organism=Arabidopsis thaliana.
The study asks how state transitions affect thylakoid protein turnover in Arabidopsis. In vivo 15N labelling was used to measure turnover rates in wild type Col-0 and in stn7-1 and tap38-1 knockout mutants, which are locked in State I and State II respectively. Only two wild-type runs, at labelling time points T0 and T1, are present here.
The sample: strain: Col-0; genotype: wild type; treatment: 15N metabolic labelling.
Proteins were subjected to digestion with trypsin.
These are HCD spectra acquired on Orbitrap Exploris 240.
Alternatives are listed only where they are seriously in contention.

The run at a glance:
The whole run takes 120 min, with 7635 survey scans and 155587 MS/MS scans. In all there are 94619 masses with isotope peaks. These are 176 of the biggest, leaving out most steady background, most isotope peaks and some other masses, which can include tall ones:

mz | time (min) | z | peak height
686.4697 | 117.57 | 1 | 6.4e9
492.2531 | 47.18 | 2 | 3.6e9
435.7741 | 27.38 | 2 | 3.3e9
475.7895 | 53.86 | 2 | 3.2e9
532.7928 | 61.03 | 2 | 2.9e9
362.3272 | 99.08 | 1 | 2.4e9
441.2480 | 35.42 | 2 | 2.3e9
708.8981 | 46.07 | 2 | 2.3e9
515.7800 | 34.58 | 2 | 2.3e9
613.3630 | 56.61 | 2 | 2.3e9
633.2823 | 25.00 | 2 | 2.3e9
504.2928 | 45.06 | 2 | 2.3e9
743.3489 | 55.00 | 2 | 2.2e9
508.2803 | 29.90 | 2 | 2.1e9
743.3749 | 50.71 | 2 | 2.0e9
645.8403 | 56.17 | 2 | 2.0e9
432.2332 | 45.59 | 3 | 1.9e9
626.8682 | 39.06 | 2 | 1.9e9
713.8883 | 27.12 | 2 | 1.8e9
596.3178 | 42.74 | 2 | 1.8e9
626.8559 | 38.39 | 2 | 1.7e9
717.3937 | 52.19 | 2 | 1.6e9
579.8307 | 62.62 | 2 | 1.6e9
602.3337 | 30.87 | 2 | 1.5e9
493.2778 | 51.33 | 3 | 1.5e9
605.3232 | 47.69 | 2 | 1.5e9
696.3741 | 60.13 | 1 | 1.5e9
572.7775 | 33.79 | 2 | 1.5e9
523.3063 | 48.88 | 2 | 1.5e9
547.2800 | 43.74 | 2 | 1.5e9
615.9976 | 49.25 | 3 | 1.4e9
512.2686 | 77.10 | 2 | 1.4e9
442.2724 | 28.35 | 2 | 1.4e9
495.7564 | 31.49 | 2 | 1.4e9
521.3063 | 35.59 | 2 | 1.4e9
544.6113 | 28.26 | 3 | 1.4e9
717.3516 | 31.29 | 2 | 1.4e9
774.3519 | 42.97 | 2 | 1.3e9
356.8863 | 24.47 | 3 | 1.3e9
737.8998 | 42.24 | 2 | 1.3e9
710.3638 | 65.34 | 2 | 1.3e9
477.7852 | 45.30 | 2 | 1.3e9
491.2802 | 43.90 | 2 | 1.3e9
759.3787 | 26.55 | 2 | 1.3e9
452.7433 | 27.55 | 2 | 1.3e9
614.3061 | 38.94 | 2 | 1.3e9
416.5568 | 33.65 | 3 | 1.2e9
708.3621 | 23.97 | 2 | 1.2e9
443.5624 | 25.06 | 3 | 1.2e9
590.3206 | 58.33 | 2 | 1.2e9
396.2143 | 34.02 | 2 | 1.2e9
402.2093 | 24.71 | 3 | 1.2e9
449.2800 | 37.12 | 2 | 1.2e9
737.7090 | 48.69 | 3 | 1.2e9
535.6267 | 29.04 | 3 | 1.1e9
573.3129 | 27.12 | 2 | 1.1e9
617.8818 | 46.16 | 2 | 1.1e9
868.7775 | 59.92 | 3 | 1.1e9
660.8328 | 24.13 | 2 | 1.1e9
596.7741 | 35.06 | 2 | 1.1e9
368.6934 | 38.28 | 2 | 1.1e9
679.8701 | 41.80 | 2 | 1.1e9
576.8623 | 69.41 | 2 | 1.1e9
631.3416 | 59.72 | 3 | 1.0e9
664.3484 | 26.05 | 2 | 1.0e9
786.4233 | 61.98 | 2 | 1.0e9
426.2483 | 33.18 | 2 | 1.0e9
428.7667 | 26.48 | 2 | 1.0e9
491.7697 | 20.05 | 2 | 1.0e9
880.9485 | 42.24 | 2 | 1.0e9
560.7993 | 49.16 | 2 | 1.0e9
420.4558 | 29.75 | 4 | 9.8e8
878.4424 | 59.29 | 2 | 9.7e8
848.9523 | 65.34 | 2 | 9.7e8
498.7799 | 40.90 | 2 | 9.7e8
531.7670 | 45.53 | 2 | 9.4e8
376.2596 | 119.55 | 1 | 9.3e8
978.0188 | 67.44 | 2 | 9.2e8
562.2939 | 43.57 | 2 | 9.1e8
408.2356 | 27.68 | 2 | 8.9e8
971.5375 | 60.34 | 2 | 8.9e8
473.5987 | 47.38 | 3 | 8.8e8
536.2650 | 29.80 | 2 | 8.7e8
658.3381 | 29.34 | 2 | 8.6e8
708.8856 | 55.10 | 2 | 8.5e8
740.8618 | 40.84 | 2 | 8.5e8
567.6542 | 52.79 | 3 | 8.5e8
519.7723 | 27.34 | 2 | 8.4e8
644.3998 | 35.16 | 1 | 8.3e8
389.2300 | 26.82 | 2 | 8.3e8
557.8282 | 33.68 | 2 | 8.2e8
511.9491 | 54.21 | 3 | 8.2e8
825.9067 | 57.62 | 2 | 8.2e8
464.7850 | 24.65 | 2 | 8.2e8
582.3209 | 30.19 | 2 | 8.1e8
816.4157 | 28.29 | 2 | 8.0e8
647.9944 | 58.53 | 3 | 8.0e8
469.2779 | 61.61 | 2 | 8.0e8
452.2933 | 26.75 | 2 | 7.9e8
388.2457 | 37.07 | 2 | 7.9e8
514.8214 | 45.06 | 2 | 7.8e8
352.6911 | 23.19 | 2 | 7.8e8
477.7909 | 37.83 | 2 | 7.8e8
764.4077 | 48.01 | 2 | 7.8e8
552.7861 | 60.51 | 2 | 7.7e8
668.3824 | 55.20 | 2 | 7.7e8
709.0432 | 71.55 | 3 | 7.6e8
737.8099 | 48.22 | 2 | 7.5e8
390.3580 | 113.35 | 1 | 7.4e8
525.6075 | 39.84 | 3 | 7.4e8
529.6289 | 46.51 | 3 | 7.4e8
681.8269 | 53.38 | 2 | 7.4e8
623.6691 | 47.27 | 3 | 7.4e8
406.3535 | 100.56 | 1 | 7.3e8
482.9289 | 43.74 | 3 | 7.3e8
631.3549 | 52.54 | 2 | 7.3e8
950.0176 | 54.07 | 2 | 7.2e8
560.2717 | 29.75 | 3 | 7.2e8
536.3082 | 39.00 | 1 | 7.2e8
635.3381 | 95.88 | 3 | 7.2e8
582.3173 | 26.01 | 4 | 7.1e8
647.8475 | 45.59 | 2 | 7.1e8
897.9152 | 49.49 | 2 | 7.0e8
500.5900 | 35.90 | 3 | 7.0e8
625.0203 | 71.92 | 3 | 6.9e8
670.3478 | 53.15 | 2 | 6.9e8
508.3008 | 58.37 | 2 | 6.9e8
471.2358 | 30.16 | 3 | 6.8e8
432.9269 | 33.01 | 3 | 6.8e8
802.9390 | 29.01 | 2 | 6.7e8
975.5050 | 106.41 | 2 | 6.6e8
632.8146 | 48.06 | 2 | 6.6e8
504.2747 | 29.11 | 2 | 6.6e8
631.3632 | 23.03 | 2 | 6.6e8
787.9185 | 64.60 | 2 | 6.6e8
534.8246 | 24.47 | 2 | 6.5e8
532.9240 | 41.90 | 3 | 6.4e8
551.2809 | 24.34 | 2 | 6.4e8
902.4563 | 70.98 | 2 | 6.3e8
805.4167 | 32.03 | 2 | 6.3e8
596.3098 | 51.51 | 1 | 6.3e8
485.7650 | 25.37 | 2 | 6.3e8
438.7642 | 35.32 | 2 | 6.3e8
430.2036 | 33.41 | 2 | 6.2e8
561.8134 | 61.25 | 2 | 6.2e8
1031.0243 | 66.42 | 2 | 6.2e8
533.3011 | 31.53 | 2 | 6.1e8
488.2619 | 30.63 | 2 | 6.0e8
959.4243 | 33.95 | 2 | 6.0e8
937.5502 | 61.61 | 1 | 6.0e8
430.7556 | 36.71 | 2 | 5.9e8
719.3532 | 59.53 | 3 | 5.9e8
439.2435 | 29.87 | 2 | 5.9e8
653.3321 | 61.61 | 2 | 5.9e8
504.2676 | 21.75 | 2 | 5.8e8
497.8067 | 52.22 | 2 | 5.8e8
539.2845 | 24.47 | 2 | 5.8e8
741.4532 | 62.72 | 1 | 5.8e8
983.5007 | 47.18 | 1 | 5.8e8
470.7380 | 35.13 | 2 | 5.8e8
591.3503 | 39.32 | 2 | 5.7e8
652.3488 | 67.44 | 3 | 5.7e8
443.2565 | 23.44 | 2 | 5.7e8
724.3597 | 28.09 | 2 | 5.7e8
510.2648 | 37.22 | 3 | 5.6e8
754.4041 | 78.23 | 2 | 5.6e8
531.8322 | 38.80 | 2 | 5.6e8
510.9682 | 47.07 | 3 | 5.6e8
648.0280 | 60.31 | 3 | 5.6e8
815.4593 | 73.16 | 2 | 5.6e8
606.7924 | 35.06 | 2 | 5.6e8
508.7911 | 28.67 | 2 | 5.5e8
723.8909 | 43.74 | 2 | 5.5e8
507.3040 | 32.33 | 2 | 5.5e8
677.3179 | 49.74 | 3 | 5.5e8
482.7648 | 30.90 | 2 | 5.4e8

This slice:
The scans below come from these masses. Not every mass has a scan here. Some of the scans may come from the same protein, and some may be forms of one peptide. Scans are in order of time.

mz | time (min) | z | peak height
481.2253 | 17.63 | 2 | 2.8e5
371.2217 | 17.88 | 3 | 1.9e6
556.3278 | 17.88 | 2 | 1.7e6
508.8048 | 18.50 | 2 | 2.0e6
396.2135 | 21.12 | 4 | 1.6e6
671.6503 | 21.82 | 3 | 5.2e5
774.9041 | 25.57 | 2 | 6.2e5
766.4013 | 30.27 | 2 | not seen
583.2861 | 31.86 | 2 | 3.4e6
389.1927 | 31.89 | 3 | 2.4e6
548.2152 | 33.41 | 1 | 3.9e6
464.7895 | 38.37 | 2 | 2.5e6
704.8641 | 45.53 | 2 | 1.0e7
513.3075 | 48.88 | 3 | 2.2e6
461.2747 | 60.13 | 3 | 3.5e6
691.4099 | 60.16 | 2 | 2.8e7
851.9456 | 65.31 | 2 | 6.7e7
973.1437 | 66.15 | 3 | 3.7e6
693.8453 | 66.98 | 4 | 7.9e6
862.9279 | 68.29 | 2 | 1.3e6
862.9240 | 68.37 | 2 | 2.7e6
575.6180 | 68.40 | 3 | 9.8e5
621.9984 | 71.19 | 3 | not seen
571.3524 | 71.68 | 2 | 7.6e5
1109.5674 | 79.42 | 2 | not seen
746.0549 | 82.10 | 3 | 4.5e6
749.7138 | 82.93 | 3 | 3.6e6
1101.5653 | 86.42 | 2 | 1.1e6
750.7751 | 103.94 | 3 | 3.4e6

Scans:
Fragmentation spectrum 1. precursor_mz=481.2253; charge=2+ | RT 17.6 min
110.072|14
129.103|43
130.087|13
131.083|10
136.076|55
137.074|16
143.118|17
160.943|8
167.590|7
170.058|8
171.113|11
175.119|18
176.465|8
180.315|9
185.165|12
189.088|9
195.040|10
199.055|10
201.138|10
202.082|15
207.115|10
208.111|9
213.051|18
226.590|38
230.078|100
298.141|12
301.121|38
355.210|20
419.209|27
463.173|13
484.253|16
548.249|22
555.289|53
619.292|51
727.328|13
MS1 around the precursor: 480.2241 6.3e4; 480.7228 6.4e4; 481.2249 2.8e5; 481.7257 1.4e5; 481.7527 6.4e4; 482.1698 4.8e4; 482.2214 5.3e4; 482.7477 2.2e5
Peak identities:
175.119  y1
419.209  y3
548.249  y4
619.292  y5
230.078  b2
355.210  y3-64
484.253  y4-64
555.289  y5-64
213.051  b2-17
202.082  a2
298.141  AEP internal
Best hit: DNIAEPM[+15.9949]R
P(correct): 0.99
Other possibilities: none
Protein: Signal recognition particle subunit SRP54, chloroplastic (FFC, P37107)

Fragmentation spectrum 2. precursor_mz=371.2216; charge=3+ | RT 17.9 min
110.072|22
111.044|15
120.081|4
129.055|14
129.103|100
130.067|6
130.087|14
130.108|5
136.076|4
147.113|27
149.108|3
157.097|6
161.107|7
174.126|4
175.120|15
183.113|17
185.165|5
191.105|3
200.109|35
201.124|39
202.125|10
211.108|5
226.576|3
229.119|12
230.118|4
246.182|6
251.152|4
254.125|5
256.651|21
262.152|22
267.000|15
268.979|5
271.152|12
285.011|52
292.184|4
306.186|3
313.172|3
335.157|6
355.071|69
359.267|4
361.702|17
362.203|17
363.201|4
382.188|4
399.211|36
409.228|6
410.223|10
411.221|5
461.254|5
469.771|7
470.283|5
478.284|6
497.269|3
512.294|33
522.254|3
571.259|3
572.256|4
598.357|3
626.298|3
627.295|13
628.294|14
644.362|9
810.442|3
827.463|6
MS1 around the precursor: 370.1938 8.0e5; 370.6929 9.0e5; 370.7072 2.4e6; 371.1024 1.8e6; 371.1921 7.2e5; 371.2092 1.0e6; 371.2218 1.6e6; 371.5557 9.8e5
Peak identities:
147.113  y1
246.182  y2
359.267  y3
827.463  y7
478.284  y8^2
157.097  b2
497.269  b5
313.172  b6^2
130.087  y1-17
598.357  y5-17
810.442  y7-17
469.771  y8-17^2
183.113  b4-17^2
129.103  a2
Best hit: GVKPDQQLVK
P(correct): 0.99
Other possibilities: none
Protein: Signal recognition particle subunit SRP54, chloroplastic (FFC, P37107)

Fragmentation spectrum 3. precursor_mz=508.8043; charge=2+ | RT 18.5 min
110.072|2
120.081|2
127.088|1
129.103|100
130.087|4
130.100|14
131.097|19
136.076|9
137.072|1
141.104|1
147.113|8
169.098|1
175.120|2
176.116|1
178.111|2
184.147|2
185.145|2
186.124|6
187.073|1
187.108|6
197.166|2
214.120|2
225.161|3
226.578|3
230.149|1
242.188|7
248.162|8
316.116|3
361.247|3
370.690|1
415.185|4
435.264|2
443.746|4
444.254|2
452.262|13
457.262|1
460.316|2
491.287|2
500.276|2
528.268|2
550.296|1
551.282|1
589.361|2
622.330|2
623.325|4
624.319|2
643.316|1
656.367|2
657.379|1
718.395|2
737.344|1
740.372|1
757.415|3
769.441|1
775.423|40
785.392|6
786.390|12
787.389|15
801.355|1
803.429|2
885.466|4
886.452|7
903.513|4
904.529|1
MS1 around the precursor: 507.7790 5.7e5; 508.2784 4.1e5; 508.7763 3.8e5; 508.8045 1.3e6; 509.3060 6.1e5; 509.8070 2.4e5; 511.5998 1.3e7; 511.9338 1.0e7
Peak identities:
147.113  y1
248.162  y2
361.247  y3
460.316  y4
589.361  y5
718.395  y6
775.423  y7
903.513  y8
452.262  y8^2
242.188  b2
656.367  b6
769.441  b7
129.103  y1-18
130.087  y1-17
230.149  y2-18
757.415  y7-18
443.746  y8-17^2
225.161  b2-17
316.116  GEE internal
415.185  GEEV internal
Best hit: LKGEEVLTK
P(correct): 0.99
Other possibilities: none
Protein: Signal recognition particle subunit SRP54, chloroplastic (FFC, P37107)

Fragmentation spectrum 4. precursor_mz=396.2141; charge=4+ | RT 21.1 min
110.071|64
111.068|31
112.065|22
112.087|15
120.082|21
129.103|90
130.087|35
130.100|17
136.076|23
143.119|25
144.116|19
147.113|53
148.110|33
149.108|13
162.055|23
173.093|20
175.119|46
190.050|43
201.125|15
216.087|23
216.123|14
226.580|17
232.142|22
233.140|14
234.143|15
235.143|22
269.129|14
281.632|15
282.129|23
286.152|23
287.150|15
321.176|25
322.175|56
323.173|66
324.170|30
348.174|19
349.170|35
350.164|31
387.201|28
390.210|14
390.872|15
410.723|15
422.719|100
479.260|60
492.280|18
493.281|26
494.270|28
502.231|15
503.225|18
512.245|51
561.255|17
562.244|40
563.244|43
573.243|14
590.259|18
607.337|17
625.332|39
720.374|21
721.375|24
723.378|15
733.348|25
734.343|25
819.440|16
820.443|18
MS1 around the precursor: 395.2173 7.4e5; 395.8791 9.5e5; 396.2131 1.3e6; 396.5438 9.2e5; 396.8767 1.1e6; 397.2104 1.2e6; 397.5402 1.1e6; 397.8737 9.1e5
Peak identities:
175.119  y1
387.201  y6^2
422.719  y7^2
479.260  y8^2
286.152  b2
512.245  b4
625.332  b5
112.087  imm. R-17
Best hit: ERPELLAESPERR
P(correct): 0.99
Other possibilities: none
Protein: Signal recognition particle subunit SRP54, chloroplastic (FFC, P37107)

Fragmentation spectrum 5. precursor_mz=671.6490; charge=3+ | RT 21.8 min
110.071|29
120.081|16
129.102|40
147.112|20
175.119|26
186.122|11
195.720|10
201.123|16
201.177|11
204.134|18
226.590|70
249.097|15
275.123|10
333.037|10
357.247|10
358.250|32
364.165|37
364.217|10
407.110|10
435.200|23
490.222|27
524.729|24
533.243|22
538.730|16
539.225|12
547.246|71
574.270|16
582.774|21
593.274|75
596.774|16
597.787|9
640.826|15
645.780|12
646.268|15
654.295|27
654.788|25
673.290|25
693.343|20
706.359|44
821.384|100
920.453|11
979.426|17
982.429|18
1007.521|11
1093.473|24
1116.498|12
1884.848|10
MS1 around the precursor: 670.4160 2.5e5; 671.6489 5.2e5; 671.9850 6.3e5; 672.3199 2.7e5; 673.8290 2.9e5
Peak identities:
147.112  y1
204.134  y2
364.165  y3
435.200  y4
593.274  y6
706.359  y7
821.384  y8
920.453  y9
693.343  b6
979.426  b9
490.222  b9^2
1093.473  b10
547.246  b10^2
596.774  b11^2
654.295  b12^2
186.122  y2-18
538.730  b10-17^2
645.780  b12-17^2
129.102  a2
275.123  HH internal
110.071  imm. H
Best hit: VGVHHYN[+0.9840]GNNVDLGTAC[+57.0215]GK
P(correct): 0.75
Other possibilities: VGVHHYNGN[+0.9840]NVDLGTAC[+57.0215]GK (0.20)
The site of the modification is ambiguous.
Protein: Large ribosomal subunit protein eL30y (RPL30B, Q8VZ19)

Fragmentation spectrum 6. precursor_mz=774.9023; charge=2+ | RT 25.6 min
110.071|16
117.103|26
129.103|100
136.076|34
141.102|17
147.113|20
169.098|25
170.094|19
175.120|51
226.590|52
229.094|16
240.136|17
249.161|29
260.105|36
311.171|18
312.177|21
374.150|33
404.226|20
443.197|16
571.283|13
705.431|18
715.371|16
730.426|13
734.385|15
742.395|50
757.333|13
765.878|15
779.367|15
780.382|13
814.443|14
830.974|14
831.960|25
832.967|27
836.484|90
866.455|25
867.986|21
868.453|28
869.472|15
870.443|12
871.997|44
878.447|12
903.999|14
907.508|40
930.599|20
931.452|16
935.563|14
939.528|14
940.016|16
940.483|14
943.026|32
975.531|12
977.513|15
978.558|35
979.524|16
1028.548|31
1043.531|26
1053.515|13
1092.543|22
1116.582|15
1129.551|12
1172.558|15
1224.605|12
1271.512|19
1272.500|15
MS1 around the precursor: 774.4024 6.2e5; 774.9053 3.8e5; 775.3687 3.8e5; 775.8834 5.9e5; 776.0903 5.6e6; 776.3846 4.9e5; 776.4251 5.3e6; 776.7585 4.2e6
Peak identities:
175.120  y1
404.226  y4
779.367  y7
878.447  y8
977.513  y9
1092.543  y10
571.283  b5
715.371  y7-64
814.443  y8-64
1028.548  y10-64
742.395  p-64^2
765.878  p-17^2
Best hit: KNNVDVVIM[+15.9949]DTAGR at M+1
P(correct): 0.90
Other possibilities: none
Protein: Signal recognition particle subunit SRP54, chloroplastic (FFC, P37107)

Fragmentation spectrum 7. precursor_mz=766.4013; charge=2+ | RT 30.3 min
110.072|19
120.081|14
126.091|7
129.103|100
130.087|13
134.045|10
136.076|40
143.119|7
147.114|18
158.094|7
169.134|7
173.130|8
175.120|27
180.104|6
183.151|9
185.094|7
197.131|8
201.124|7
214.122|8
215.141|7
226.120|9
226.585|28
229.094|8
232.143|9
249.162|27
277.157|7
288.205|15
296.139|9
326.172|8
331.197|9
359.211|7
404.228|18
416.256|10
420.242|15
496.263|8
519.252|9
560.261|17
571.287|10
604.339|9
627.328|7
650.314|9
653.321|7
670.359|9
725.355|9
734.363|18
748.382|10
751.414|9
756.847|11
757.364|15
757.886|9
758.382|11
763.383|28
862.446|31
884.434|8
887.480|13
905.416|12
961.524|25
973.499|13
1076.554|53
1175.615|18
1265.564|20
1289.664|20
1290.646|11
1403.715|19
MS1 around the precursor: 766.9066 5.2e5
Peak identities:
175.120  y1
232.143  y2
404.228  y4
519.252  y5
763.383  y7
862.446  y8
961.524  y9
1076.554  y10
1175.615  y11
1289.664  y12
1403.715  y13
571.287  b5
670.359  b6
158.094  y1-17
226.120  b2-17
653.321  b6-17
751.414  b7-18
757.886  p-17^2
758.382  p-17^2 iso1
Best hit: KNNVDVVIMDTAGR
P(correct): 0.99
Other possibilities: none
Protein: Signal recognition particle subunit SRP54, chloroplastic (FFC, P37107)

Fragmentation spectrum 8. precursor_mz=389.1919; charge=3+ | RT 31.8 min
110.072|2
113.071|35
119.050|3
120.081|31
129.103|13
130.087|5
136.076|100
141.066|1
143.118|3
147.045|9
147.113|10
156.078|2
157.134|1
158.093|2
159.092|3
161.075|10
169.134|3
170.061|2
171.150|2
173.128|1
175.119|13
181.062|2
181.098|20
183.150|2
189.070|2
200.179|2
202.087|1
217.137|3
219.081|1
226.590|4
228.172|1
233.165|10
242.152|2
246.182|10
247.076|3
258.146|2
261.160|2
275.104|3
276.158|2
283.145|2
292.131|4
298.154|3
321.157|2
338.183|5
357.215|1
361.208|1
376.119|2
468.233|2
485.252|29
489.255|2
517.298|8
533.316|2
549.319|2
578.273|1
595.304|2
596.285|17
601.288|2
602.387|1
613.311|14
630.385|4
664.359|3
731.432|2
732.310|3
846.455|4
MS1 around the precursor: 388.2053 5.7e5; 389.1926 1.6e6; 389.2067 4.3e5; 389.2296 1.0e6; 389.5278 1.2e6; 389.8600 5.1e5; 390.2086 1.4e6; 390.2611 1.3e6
Peak identities:
147.113  y1
246.182  y2
361.208  y3
602.387  y5
731.432  y6
846.455  y7
489.255  y8^2
189.070  b2
129.103  y1-18
130.087  y1-17
228.172  y2-18
357.215  y6-18^2
161.075  a2
Best hit: GMMDELKDVK
P(correct): 0.90
Other possibilities: none
Protein: Signal recognition particle subunit SRP54, chloroplastic (FFC, P37107)

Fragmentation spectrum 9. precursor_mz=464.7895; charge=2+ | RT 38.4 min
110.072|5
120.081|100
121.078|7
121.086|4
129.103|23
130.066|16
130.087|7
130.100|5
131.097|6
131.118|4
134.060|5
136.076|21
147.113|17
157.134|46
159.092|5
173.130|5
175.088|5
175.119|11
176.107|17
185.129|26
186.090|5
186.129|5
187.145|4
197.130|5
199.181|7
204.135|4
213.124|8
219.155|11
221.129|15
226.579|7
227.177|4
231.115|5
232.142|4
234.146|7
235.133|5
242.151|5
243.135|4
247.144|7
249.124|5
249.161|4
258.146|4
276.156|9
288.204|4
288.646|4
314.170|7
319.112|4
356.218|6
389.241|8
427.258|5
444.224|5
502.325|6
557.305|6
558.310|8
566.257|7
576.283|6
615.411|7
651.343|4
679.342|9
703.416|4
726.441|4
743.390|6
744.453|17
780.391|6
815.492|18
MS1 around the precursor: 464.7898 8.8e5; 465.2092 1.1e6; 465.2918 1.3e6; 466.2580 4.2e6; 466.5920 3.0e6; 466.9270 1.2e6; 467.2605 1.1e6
Peak identities:
147.113  y1
276.156  y2
389.241  y3
502.325  y4
615.411  y5
744.453  y6
815.492  y7
185.129  b2
314.170  b3
427.258  b4
129.103  y1-18
130.087  y1-17
258.146  y2-18
726.441  y6-18
157.134  a2
356.218  ELL internal
Best hit: IAELLLEK
P(correct): 0.99
Other possibilities: none
Protein: ATP-dependent zinc metalloprotease FTSH 3, mitochondrial (FTSH3, Q84WU8) (or a close relative)

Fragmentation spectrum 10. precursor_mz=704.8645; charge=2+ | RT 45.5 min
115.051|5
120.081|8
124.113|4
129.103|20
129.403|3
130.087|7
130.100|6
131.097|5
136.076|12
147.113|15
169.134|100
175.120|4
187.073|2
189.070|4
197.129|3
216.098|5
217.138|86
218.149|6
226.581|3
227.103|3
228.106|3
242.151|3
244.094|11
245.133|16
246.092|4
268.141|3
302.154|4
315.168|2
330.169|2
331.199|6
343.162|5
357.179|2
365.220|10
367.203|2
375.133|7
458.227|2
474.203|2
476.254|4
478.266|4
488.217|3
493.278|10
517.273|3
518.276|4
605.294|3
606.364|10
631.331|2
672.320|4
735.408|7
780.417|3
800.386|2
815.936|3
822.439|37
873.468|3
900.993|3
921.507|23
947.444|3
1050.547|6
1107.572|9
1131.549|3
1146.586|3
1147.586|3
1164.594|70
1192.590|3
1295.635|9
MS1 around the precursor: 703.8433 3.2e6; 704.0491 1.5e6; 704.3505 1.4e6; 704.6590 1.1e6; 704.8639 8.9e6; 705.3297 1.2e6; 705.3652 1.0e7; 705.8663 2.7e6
Peak identities:
147.113  y1
218.149  y2
365.220  y3
493.278  y4
606.364  y5
735.408  y6
822.439  y7
921.507  y8
1050.547  y9
1107.572  y10
1164.594  y11
1295.635  y12
245.133  b2
302.154  b3
488.217  b5
129.103  y1-18
130.087  y1-17
476.254  y4-17
1146.586  y11-18
217.138  a2
115.051  GG internal
187.073  GE internal
189.070  MG internal
242.151  LQ internal
244.094  GGE internal
246.092  MGG internal
330.169  SEL internal
343.162  GGEV internal
375.133  MGGE internal
458.227  SELQ internal
120.081  imm. F
1147.586  y11-18 iso1
Best hit: LMGGEVSELQFAK
P(correct): 0.99
Other possibilities: none
Protein: Signal recognition particle subunit SRP54, chloroplastic (FFC, P37107)

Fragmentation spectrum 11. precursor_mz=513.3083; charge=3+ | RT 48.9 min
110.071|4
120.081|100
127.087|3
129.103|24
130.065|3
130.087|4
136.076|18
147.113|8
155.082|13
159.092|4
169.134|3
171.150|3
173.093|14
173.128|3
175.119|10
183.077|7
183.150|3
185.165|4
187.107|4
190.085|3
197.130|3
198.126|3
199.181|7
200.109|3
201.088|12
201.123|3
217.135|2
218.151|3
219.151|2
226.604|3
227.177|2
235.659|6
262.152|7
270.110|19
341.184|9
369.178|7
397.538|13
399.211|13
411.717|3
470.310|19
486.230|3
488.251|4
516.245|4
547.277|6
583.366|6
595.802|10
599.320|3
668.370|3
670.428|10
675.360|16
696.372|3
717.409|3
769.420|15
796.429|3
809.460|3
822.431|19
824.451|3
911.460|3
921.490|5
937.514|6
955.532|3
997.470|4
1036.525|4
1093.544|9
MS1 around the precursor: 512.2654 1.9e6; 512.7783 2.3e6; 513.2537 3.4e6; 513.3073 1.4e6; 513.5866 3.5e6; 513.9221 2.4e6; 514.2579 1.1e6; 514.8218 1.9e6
Peak identities:
175.119  y1
470.310  y4
235.659  y4^2
670.428  y6
583.366  b5
769.420  b7
955.532  b9
219.151  b4-17^2
937.514  b9-18
Best hit: RALLEADVSLPVVR
P(correct): 0.90
Other possibilities: none
Protein: Signal recognition particle subunit SRP54, chloroplastic (FFC, P37107)
Probable co-eluting peptide: EAFPGDVFYLHSR (3+, m/z 513.25): b2 201.088, y2 262.152, y3 399.211, y5 675.360, y6 822.431, y8 1036.525, y9 1093.544

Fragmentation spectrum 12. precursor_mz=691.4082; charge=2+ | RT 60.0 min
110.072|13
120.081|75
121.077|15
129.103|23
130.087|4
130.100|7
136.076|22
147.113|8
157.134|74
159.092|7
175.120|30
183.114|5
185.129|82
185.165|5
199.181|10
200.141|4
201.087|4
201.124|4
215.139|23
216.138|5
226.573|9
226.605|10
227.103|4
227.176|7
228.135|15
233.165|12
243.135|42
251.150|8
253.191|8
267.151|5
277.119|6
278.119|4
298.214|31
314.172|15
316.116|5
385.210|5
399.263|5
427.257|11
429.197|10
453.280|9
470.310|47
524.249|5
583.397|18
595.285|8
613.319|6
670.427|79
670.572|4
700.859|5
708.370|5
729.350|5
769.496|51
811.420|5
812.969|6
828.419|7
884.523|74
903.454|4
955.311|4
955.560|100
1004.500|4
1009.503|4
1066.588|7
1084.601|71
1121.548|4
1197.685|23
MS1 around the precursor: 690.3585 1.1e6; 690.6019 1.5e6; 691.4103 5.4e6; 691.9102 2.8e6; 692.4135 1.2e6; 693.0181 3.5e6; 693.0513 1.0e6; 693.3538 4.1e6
Relative to scan 11, this peptide measures about 156.10 Da lighter. Shared peaks include that scan's y1, y4 and y6. Moved by the same mass: scan 11's b5 to 427.257 (b4 here), b7 to 613.319 (b6 here).
Peak identities:
175.120  y1
470.310  y4
583.397  y5
670.427  y6
769.496  y7
884.523  y8
955.560  y9
1084.601  y10
1197.685  y11
185.129  b2
298.214  b3
427.257  b4
613.319  b6
453.280  y4-17
1066.588  y10-18
157.134  a2
399.263  a4
183.114  SL-18 internal
199.181  LL-28 internal
201.087  EA internal
201.124  SL internal
215.139  LE-28 internal
227.176  LL internal
243.135  LE internal
314.172  LEA internal
316.116  EAD internal
429.197  LEAD internal
Best hit: ALLEADVSLPVVR
P(correct): 0.99
Other possibilities: none
Protein: Signal recognition particle subunit SRP54, chloroplastic (FFC, P37107)

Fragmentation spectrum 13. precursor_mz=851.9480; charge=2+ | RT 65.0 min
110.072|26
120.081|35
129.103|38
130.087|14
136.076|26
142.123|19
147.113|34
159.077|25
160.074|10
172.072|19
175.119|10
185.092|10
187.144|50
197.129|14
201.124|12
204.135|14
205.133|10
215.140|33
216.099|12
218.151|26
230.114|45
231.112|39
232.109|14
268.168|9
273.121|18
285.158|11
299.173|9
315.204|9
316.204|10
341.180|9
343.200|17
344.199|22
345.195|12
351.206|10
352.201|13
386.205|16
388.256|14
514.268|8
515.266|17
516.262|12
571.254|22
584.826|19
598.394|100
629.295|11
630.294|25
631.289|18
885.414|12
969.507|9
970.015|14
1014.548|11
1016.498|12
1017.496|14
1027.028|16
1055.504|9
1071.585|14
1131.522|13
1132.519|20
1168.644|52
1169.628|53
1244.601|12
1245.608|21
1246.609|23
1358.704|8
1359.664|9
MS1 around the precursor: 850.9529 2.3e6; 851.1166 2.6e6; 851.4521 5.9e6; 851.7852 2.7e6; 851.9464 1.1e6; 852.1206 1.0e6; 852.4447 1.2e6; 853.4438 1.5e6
Peak identities:
147.113  y1
218.151  y2
1246.609  y10
159.077  b2
230.114  b3
343.200  b4
129.103  y1-18
130.087  y1-17
201.124  y2-17
315.204  a4
Best hit: TGAIIDEEVRDWVAK at M+1
P(correct): 0.75
Other possibilities: something else (0.25)
Protein: ATP-dependent zinc metalloprotease FTSH 3, mitochondrial (FTSH3, Q84WU8), if the peptide is right

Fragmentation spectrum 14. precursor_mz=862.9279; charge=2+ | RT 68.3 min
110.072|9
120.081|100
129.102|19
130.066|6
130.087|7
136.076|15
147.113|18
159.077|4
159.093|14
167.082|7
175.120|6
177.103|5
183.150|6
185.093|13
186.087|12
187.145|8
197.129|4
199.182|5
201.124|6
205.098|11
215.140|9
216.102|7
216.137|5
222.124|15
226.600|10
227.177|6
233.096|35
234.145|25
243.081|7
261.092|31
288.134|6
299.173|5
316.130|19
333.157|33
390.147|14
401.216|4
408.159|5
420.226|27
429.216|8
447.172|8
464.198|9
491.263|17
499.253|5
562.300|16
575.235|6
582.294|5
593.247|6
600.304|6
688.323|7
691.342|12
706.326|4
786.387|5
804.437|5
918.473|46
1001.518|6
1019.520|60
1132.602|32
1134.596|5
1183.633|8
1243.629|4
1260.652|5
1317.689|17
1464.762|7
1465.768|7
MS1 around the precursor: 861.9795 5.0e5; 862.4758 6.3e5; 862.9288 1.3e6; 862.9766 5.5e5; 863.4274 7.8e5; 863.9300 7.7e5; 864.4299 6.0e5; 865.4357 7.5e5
Peak identities:
147.113  y1
234.145  y2
420.226  y3
491.263  y4
562.300  y5
691.342  y6
804.437  y7
918.473  y9
1019.520  y10
1132.602  y11
1260.652  y12
1317.689  y13
1464.762  y14
261.092  b2
408.159  b3
593.247  b5
706.326  b6
129.102  y1-18
130.087  y1-17
216.137  y2-18
1001.518  y10-18
1243.629  y12-17
243.081  b2-18
390.147  b3-18
447.172  b4-18
575.235  b5-18
688.323  b6-18
233.096  a2
159.077  TG internal
177.103  FG-28 internal
186.087  GQ internal
187.145  LT-28 internal
197.129  LT-18 internal
205.098  FG internal
215.140  LT internal
299.173  GQL internal
333.157  FGQ internal
464.198  MFGQ internal
120.081  imm. F
159.093  imm. W
1465.768  y14 iso1
Best hit: EMFGQLTGGLEAAWSK
P(correct): 0.99
Other possibilities: none
Protein: Signal recognition particle subunit SRP54, chloroplastic (FFC, P37107)

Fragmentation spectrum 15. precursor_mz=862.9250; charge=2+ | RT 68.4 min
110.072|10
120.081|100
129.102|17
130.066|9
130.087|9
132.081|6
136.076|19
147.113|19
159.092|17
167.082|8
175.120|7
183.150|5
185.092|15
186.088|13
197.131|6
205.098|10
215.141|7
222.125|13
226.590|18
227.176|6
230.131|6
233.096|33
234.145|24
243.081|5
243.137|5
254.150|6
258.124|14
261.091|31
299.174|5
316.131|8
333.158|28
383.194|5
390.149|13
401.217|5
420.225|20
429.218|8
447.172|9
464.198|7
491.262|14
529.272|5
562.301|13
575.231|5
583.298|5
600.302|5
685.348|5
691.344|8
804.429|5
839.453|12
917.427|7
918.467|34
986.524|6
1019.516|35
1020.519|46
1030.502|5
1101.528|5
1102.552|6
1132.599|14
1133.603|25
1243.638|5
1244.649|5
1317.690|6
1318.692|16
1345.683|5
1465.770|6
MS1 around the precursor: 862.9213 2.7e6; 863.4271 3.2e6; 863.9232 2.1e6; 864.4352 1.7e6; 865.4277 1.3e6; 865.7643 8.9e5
The same precursor as scan 14 and at about the same time. Shared peaks include scan 14's y4, y5, y6, y7, y9, y10, y11 and y13.
Peak identities:
147.113  y1
234.145  y2
420.225  y3
491.262  y4
562.301  y5
691.344  y6
804.429  y7
918.467  y9
1019.516  y10
1132.599  y11
1317.690  y13
261.091  b2
129.102  y1-18
130.087  y1-17
1243.638  y12-17
243.081  b2-18
390.149  b3-18
447.172  b4-18
575.231  b5-18
233.096  a2
186.088  GQ internal
197.131  LT-18 internal
205.098  FG internal
215.141  LT internal
230.131  AW-28 internal
243.137  LE internal
258.124  AW internal
299.174  GQL internal
333.158  FGQ internal
464.198  MFGQ internal
120.081  imm. F
159.092  imm. W
1244.649  y12-17 iso1
Best hit: EMFGQLTGGLEAAWSK
P(correct): 0.99
Other possibilities: none
Protein: Signal recognition particle subunit SRP54, chloroplastic (FFC, P37107)

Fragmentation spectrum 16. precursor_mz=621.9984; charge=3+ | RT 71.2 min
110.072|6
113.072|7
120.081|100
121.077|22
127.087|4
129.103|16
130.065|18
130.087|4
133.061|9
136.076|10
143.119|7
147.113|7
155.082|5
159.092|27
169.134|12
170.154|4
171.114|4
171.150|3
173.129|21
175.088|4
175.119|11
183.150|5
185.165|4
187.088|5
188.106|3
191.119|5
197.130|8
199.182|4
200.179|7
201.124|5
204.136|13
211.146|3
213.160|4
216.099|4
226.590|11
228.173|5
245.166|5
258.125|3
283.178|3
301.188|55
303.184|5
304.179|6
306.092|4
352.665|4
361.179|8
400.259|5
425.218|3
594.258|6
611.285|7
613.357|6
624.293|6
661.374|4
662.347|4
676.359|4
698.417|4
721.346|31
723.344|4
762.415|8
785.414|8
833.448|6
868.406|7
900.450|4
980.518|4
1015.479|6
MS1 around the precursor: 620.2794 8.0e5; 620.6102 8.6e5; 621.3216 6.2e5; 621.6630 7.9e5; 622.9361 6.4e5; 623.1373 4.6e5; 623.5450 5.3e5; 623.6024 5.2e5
Peak identities:
175.119  y1
624.293  y5
721.346  y6
361.179  y6^2
201.124  b2
613.357  b6
304.179  y2-18
352.665  y6-17^2
173.129  a2
120.081  imm. F
Best hit: TVIEGLVTESLPNGMFR at M+1
P(correct): 0.55
Other possibilities: something else (0.45)
Protein: Translation initiation factor IF-1, chloroplastic (At4g11175, O82499), if the peptide is right

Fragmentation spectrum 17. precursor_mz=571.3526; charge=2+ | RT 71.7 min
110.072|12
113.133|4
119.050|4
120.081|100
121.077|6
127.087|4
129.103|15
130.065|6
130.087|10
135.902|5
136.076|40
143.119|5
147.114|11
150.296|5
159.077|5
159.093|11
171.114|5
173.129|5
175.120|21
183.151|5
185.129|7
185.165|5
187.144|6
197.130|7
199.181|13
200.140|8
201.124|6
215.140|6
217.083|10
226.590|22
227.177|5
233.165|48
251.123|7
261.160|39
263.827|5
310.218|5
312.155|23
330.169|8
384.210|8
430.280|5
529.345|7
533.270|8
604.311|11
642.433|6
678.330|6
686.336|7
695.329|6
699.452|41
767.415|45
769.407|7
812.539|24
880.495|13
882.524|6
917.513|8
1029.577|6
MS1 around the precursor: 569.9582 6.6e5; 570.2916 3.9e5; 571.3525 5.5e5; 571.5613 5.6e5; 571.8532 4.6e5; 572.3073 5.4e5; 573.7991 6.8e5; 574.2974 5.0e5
Peak identities:
175.120  y1
430.280  y4
529.345  y5
642.433  y6
699.452  y7
812.539  y8
217.083  b2
330.169  b3
312.155  b3-18
Best hit: DTILGLVIAAR
P(correct): 0.99
Other possibilities: none
Protein: hypothetical protein (AT9943_LOCUS21970, A0A7G2FM15)

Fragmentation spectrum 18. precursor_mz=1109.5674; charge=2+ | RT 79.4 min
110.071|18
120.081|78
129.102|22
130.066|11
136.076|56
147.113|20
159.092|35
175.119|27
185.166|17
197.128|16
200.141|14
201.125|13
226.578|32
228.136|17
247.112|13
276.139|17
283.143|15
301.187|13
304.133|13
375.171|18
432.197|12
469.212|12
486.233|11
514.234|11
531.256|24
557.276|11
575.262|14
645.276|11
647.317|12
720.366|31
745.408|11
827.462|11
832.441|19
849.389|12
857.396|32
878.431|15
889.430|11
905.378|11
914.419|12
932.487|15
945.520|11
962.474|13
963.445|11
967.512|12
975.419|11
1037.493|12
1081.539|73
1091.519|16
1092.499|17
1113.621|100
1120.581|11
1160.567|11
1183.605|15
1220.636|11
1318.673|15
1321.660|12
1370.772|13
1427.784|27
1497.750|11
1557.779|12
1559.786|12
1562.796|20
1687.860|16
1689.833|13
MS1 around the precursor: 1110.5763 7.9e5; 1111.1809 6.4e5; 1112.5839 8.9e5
Peak identities:
147.113  y1
745.408  y7
832.441  y8
945.520  y9
1113.621  y11
1370.772  y14
1427.784  y15
1687.860  y17
228.136  b2
375.171  b3
432.197  b4
531.256  b5
905.378  b9
129.102  y1-18
514.234  b5-17
645.276  b6-17
200.141  a2
304.133  M[+15.9949]GV internal
Best hit: NLM[+15.9949]GVMEGGSIPALSGLEDALK
P(correct): 0.99
Other possibilities: none
Protein: Signal recognition particle subunit SRP54, chloroplastic (FFC, P37107)

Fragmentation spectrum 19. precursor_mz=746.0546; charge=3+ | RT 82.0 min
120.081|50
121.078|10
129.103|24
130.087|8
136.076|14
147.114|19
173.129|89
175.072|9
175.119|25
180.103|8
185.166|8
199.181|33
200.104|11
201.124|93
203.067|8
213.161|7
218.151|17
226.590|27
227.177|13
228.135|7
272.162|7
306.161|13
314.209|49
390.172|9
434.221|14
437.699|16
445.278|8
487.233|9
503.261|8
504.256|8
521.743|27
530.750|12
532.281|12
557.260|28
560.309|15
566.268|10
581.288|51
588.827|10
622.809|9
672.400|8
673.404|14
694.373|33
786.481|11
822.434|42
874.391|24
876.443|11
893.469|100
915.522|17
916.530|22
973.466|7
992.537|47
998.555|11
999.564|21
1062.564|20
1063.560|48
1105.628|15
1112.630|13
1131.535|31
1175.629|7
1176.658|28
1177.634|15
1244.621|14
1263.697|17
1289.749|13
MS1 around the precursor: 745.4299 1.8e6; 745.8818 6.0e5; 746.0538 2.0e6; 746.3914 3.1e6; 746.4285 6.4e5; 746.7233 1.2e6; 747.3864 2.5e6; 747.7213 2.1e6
Peak identities:
175.119  y1
306.161  y2
434.221  y3
581.288  y4
694.373  y5
822.434  y6
893.469  y7
992.537  y8
1105.628  y9
1176.658  y10
588.827  y10^2
1263.697  y11
203.067  b2
874.391  b8
437.699  b8^2
973.466  b9
487.233  b9^2
530.750  b10^2
1131.535  b11
566.268  b11^2
1244.621  b12
622.809  b12^2
876.443  y7-17
521.743  b10-18^2
557.260  b11-18^2
175.072  a2
185.166  LV-28 internal
200.104  AQ internal
213.161  LV internal
228.135  QV internal
272.162  SAL internal
120.081  imm. F
Best hit: DSGKTEQQVSALVAQIFQMR
P(correct): 0.99
Other possibilities: none
Protein: Signal recognition particle subunit SRP54, chloroplastic (FFC, P37107)

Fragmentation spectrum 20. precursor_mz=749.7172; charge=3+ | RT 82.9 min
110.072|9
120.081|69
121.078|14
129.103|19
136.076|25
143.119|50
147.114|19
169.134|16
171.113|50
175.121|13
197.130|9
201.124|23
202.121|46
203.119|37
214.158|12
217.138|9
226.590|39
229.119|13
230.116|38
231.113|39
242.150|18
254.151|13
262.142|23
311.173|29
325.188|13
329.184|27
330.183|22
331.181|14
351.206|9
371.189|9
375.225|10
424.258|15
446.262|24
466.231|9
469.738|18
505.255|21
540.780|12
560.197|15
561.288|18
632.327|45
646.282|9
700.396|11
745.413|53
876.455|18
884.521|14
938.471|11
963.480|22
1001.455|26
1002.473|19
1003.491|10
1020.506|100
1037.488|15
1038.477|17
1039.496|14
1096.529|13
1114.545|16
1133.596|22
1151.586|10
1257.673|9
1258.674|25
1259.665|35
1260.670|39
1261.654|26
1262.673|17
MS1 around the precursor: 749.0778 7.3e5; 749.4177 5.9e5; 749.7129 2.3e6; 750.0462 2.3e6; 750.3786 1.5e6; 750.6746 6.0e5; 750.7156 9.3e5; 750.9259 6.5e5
Peak identities:
147.114  y1
262.142  y2
375.225  y3
446.262  y4
561.288  y5
632.327  y6
745.413  y7
876.455  y8
963.480  y9
1020.506  y10
1133.596  y11
1003.491  y20^2
171.113  b2
242.150  b3
329.184  b4
1001.455  b11
1114.545  b12
129.103  y1-18
311.173  b4-18
424.258  b5-18
1096.529  b12-18
143.119  a2
214.158  a3
201.124  SI internal
229.119  DL internal
Best hit: AVASISAGNDDLIGSMIADAIDK
P(correct): 0.99
Other possibilities: none
Protein: Chaperonin 60 subunit alpha 1, chloroplastic (CPN60A1, P21238)

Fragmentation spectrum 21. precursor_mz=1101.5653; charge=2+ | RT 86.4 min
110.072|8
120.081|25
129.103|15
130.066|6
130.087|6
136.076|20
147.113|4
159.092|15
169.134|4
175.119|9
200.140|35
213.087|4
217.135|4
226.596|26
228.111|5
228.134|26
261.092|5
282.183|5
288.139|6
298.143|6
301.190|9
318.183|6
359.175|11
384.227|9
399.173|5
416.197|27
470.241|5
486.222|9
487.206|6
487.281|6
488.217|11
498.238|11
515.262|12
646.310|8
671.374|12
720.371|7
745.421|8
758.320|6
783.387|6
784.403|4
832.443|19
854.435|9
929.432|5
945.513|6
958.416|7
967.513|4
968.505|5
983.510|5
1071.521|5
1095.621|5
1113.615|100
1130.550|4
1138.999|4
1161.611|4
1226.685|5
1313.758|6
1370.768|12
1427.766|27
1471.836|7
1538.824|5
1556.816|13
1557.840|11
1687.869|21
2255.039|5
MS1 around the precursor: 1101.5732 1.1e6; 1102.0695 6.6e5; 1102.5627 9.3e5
Relative to scan 18, the neutral mass is about 16.00 Da lighter. Shared peaks include that scan's y1, y7, y8, y9, y11, y14, y15 and y17. Moved by the same mass: scan 18's b3 to 359.175, b4 to 416.197, b5 to 515.262.
Peak identities:
147.113  y1
745.421  y7
832.443  y8
945.513  y9
1113.615  y11
1226.685  y12
1370.768  y14
1427.766  y15
1556.816  y16
1687.869  y17
228.134  b2
359.175  b3
416.197  b4
515.262  b5
646.310  b6
129.103  y1-18
130.087  y1-17
671.374  y6-17
1095.621  y11-18
1538.824  y16-18
399.173  b4-17
498.238  b5-17
758.320  b7-17
958.416  b10-18
200.140  a2
261.092  ME internal
282.183  IPA internal
288.139  MGV internal
Best hit: NLMGVMEGGSIPALSGLEDALK
P(correct): 0.99
Other possibilities: none
Protein: Signal recognition particle subunit SRP54, chloroplastic (FFC, P37107)

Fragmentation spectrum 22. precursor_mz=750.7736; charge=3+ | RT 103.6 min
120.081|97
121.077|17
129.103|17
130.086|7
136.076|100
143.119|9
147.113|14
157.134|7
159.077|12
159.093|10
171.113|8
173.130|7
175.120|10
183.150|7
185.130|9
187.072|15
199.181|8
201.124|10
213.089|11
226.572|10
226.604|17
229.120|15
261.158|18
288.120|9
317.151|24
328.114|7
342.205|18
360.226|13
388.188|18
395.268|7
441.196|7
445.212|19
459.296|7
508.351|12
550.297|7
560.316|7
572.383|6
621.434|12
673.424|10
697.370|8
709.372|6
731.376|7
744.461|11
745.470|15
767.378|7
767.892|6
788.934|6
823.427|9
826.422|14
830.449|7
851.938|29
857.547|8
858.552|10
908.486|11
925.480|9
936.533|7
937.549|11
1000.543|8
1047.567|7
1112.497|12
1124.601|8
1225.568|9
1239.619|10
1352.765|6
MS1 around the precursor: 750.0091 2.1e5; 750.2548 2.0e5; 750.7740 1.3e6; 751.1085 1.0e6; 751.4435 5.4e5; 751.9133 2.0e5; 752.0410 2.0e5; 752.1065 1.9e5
Peak identities:
147.113  y1
261.158  y2
360.226  y3
459.296  y4
572.383  y5
673.424  y6
744.461  y7
857.547  y8
395.268  b4
508.351  b5
621.434  b6
936.533  b9
129.103  y1-18
130.086  y1-17
Best hit: APLLIIAEDVTGEALATLVVNK
P(correct): 0.99
Other possibilities: none
Protein: Chaperonin 60 subunit alpha 1, chloroplastic (CPN60A1, P21238)

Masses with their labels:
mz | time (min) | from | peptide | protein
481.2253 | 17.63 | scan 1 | DNIAEPM[+15.9949]R | FFC
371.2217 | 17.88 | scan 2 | GVKPDQQLVK | FFC
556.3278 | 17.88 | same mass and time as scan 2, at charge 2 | GVKPDQQLVK | FFC
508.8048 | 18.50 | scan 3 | LKGEEVLTK | FFC
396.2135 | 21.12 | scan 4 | ERPELLAESPERR | FFC
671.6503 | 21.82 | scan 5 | VGVHHYN[+0.9840]GNNVDLGTAC[+57.0215]GK (site uncertain) | RPL30B
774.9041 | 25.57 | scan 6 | KNNVDVVIM[+15.9949]DTAGR at M+1 | FFC
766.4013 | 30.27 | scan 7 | KNNVDVVIMDTAGR | FFC
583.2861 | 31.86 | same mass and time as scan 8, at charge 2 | GMMDELKDVK | FFC
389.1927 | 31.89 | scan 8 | GMMDELKDVK | FFC
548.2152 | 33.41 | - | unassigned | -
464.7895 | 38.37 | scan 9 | IAELLLEK | FTSH3 (or a close relative)
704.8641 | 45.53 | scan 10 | LMGGEVSELQFAK | FFC
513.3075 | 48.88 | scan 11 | RALLEADVSLPVVR | FFC
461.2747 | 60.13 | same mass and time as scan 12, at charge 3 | ALLEADVSLPVVR | FFC
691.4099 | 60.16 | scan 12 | ALLEADVSLPVVR | FFC
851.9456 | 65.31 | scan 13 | TGAIIDEEVRDWVAK at M+1 (uncertain) | FTSH3, if the peptide is right
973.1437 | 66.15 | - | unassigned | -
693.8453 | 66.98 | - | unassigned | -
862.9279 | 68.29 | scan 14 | EMFGQLTGGLEAAWSK | FFC
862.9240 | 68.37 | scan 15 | EMFGQLTGGLEAAWSK | FFC
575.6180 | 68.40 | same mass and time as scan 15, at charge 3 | EMFGQLTGGLEAAWSK | FFC
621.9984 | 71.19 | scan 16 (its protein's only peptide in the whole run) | TVIEGLVTESLPNGMFR at M+1 (uncertain) | At4g11175, if the peptide is right (rests on one peptide)
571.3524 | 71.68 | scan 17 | DTILGLVIAAR | hypothetical protein (A0A7G2FM15)
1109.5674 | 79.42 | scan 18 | NLM[+15.9949]GVMEGGSIPALSGLEDALK | FFC
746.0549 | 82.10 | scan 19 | DSGKTEQQVSALVAQIFQMR | FFC
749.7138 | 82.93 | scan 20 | AVASISAGNDDLIGSMIADAIDK | CPN60A1
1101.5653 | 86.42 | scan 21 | NLMGVMEGGSIPALSGLEDALK | FFC
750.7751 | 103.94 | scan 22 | APLLIIAEDVTGEALATLVVNK | CPN60A1

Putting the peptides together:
- Scans 1, 2, 3, 4, 6, 7, 8, 10, 11, 12, 14, 15, 18, 19 and 21: 12 peptides of Signal recognition particle subunit SRP54, chloroplastic (FFC, P37107). These scans cover residues 76-108, 112-125, 143-152, 161-173, 256-269, 275-284, 462-474, 480-499 and 504-525 of its 564 residues.
- Scans 20 and 22: 2 peptides of Chaperonin 60 subunit alpha 1, chloroplastic (CPN60A1, P21238). These scans cover residues 190-212 and 289-310 of its 586 residues.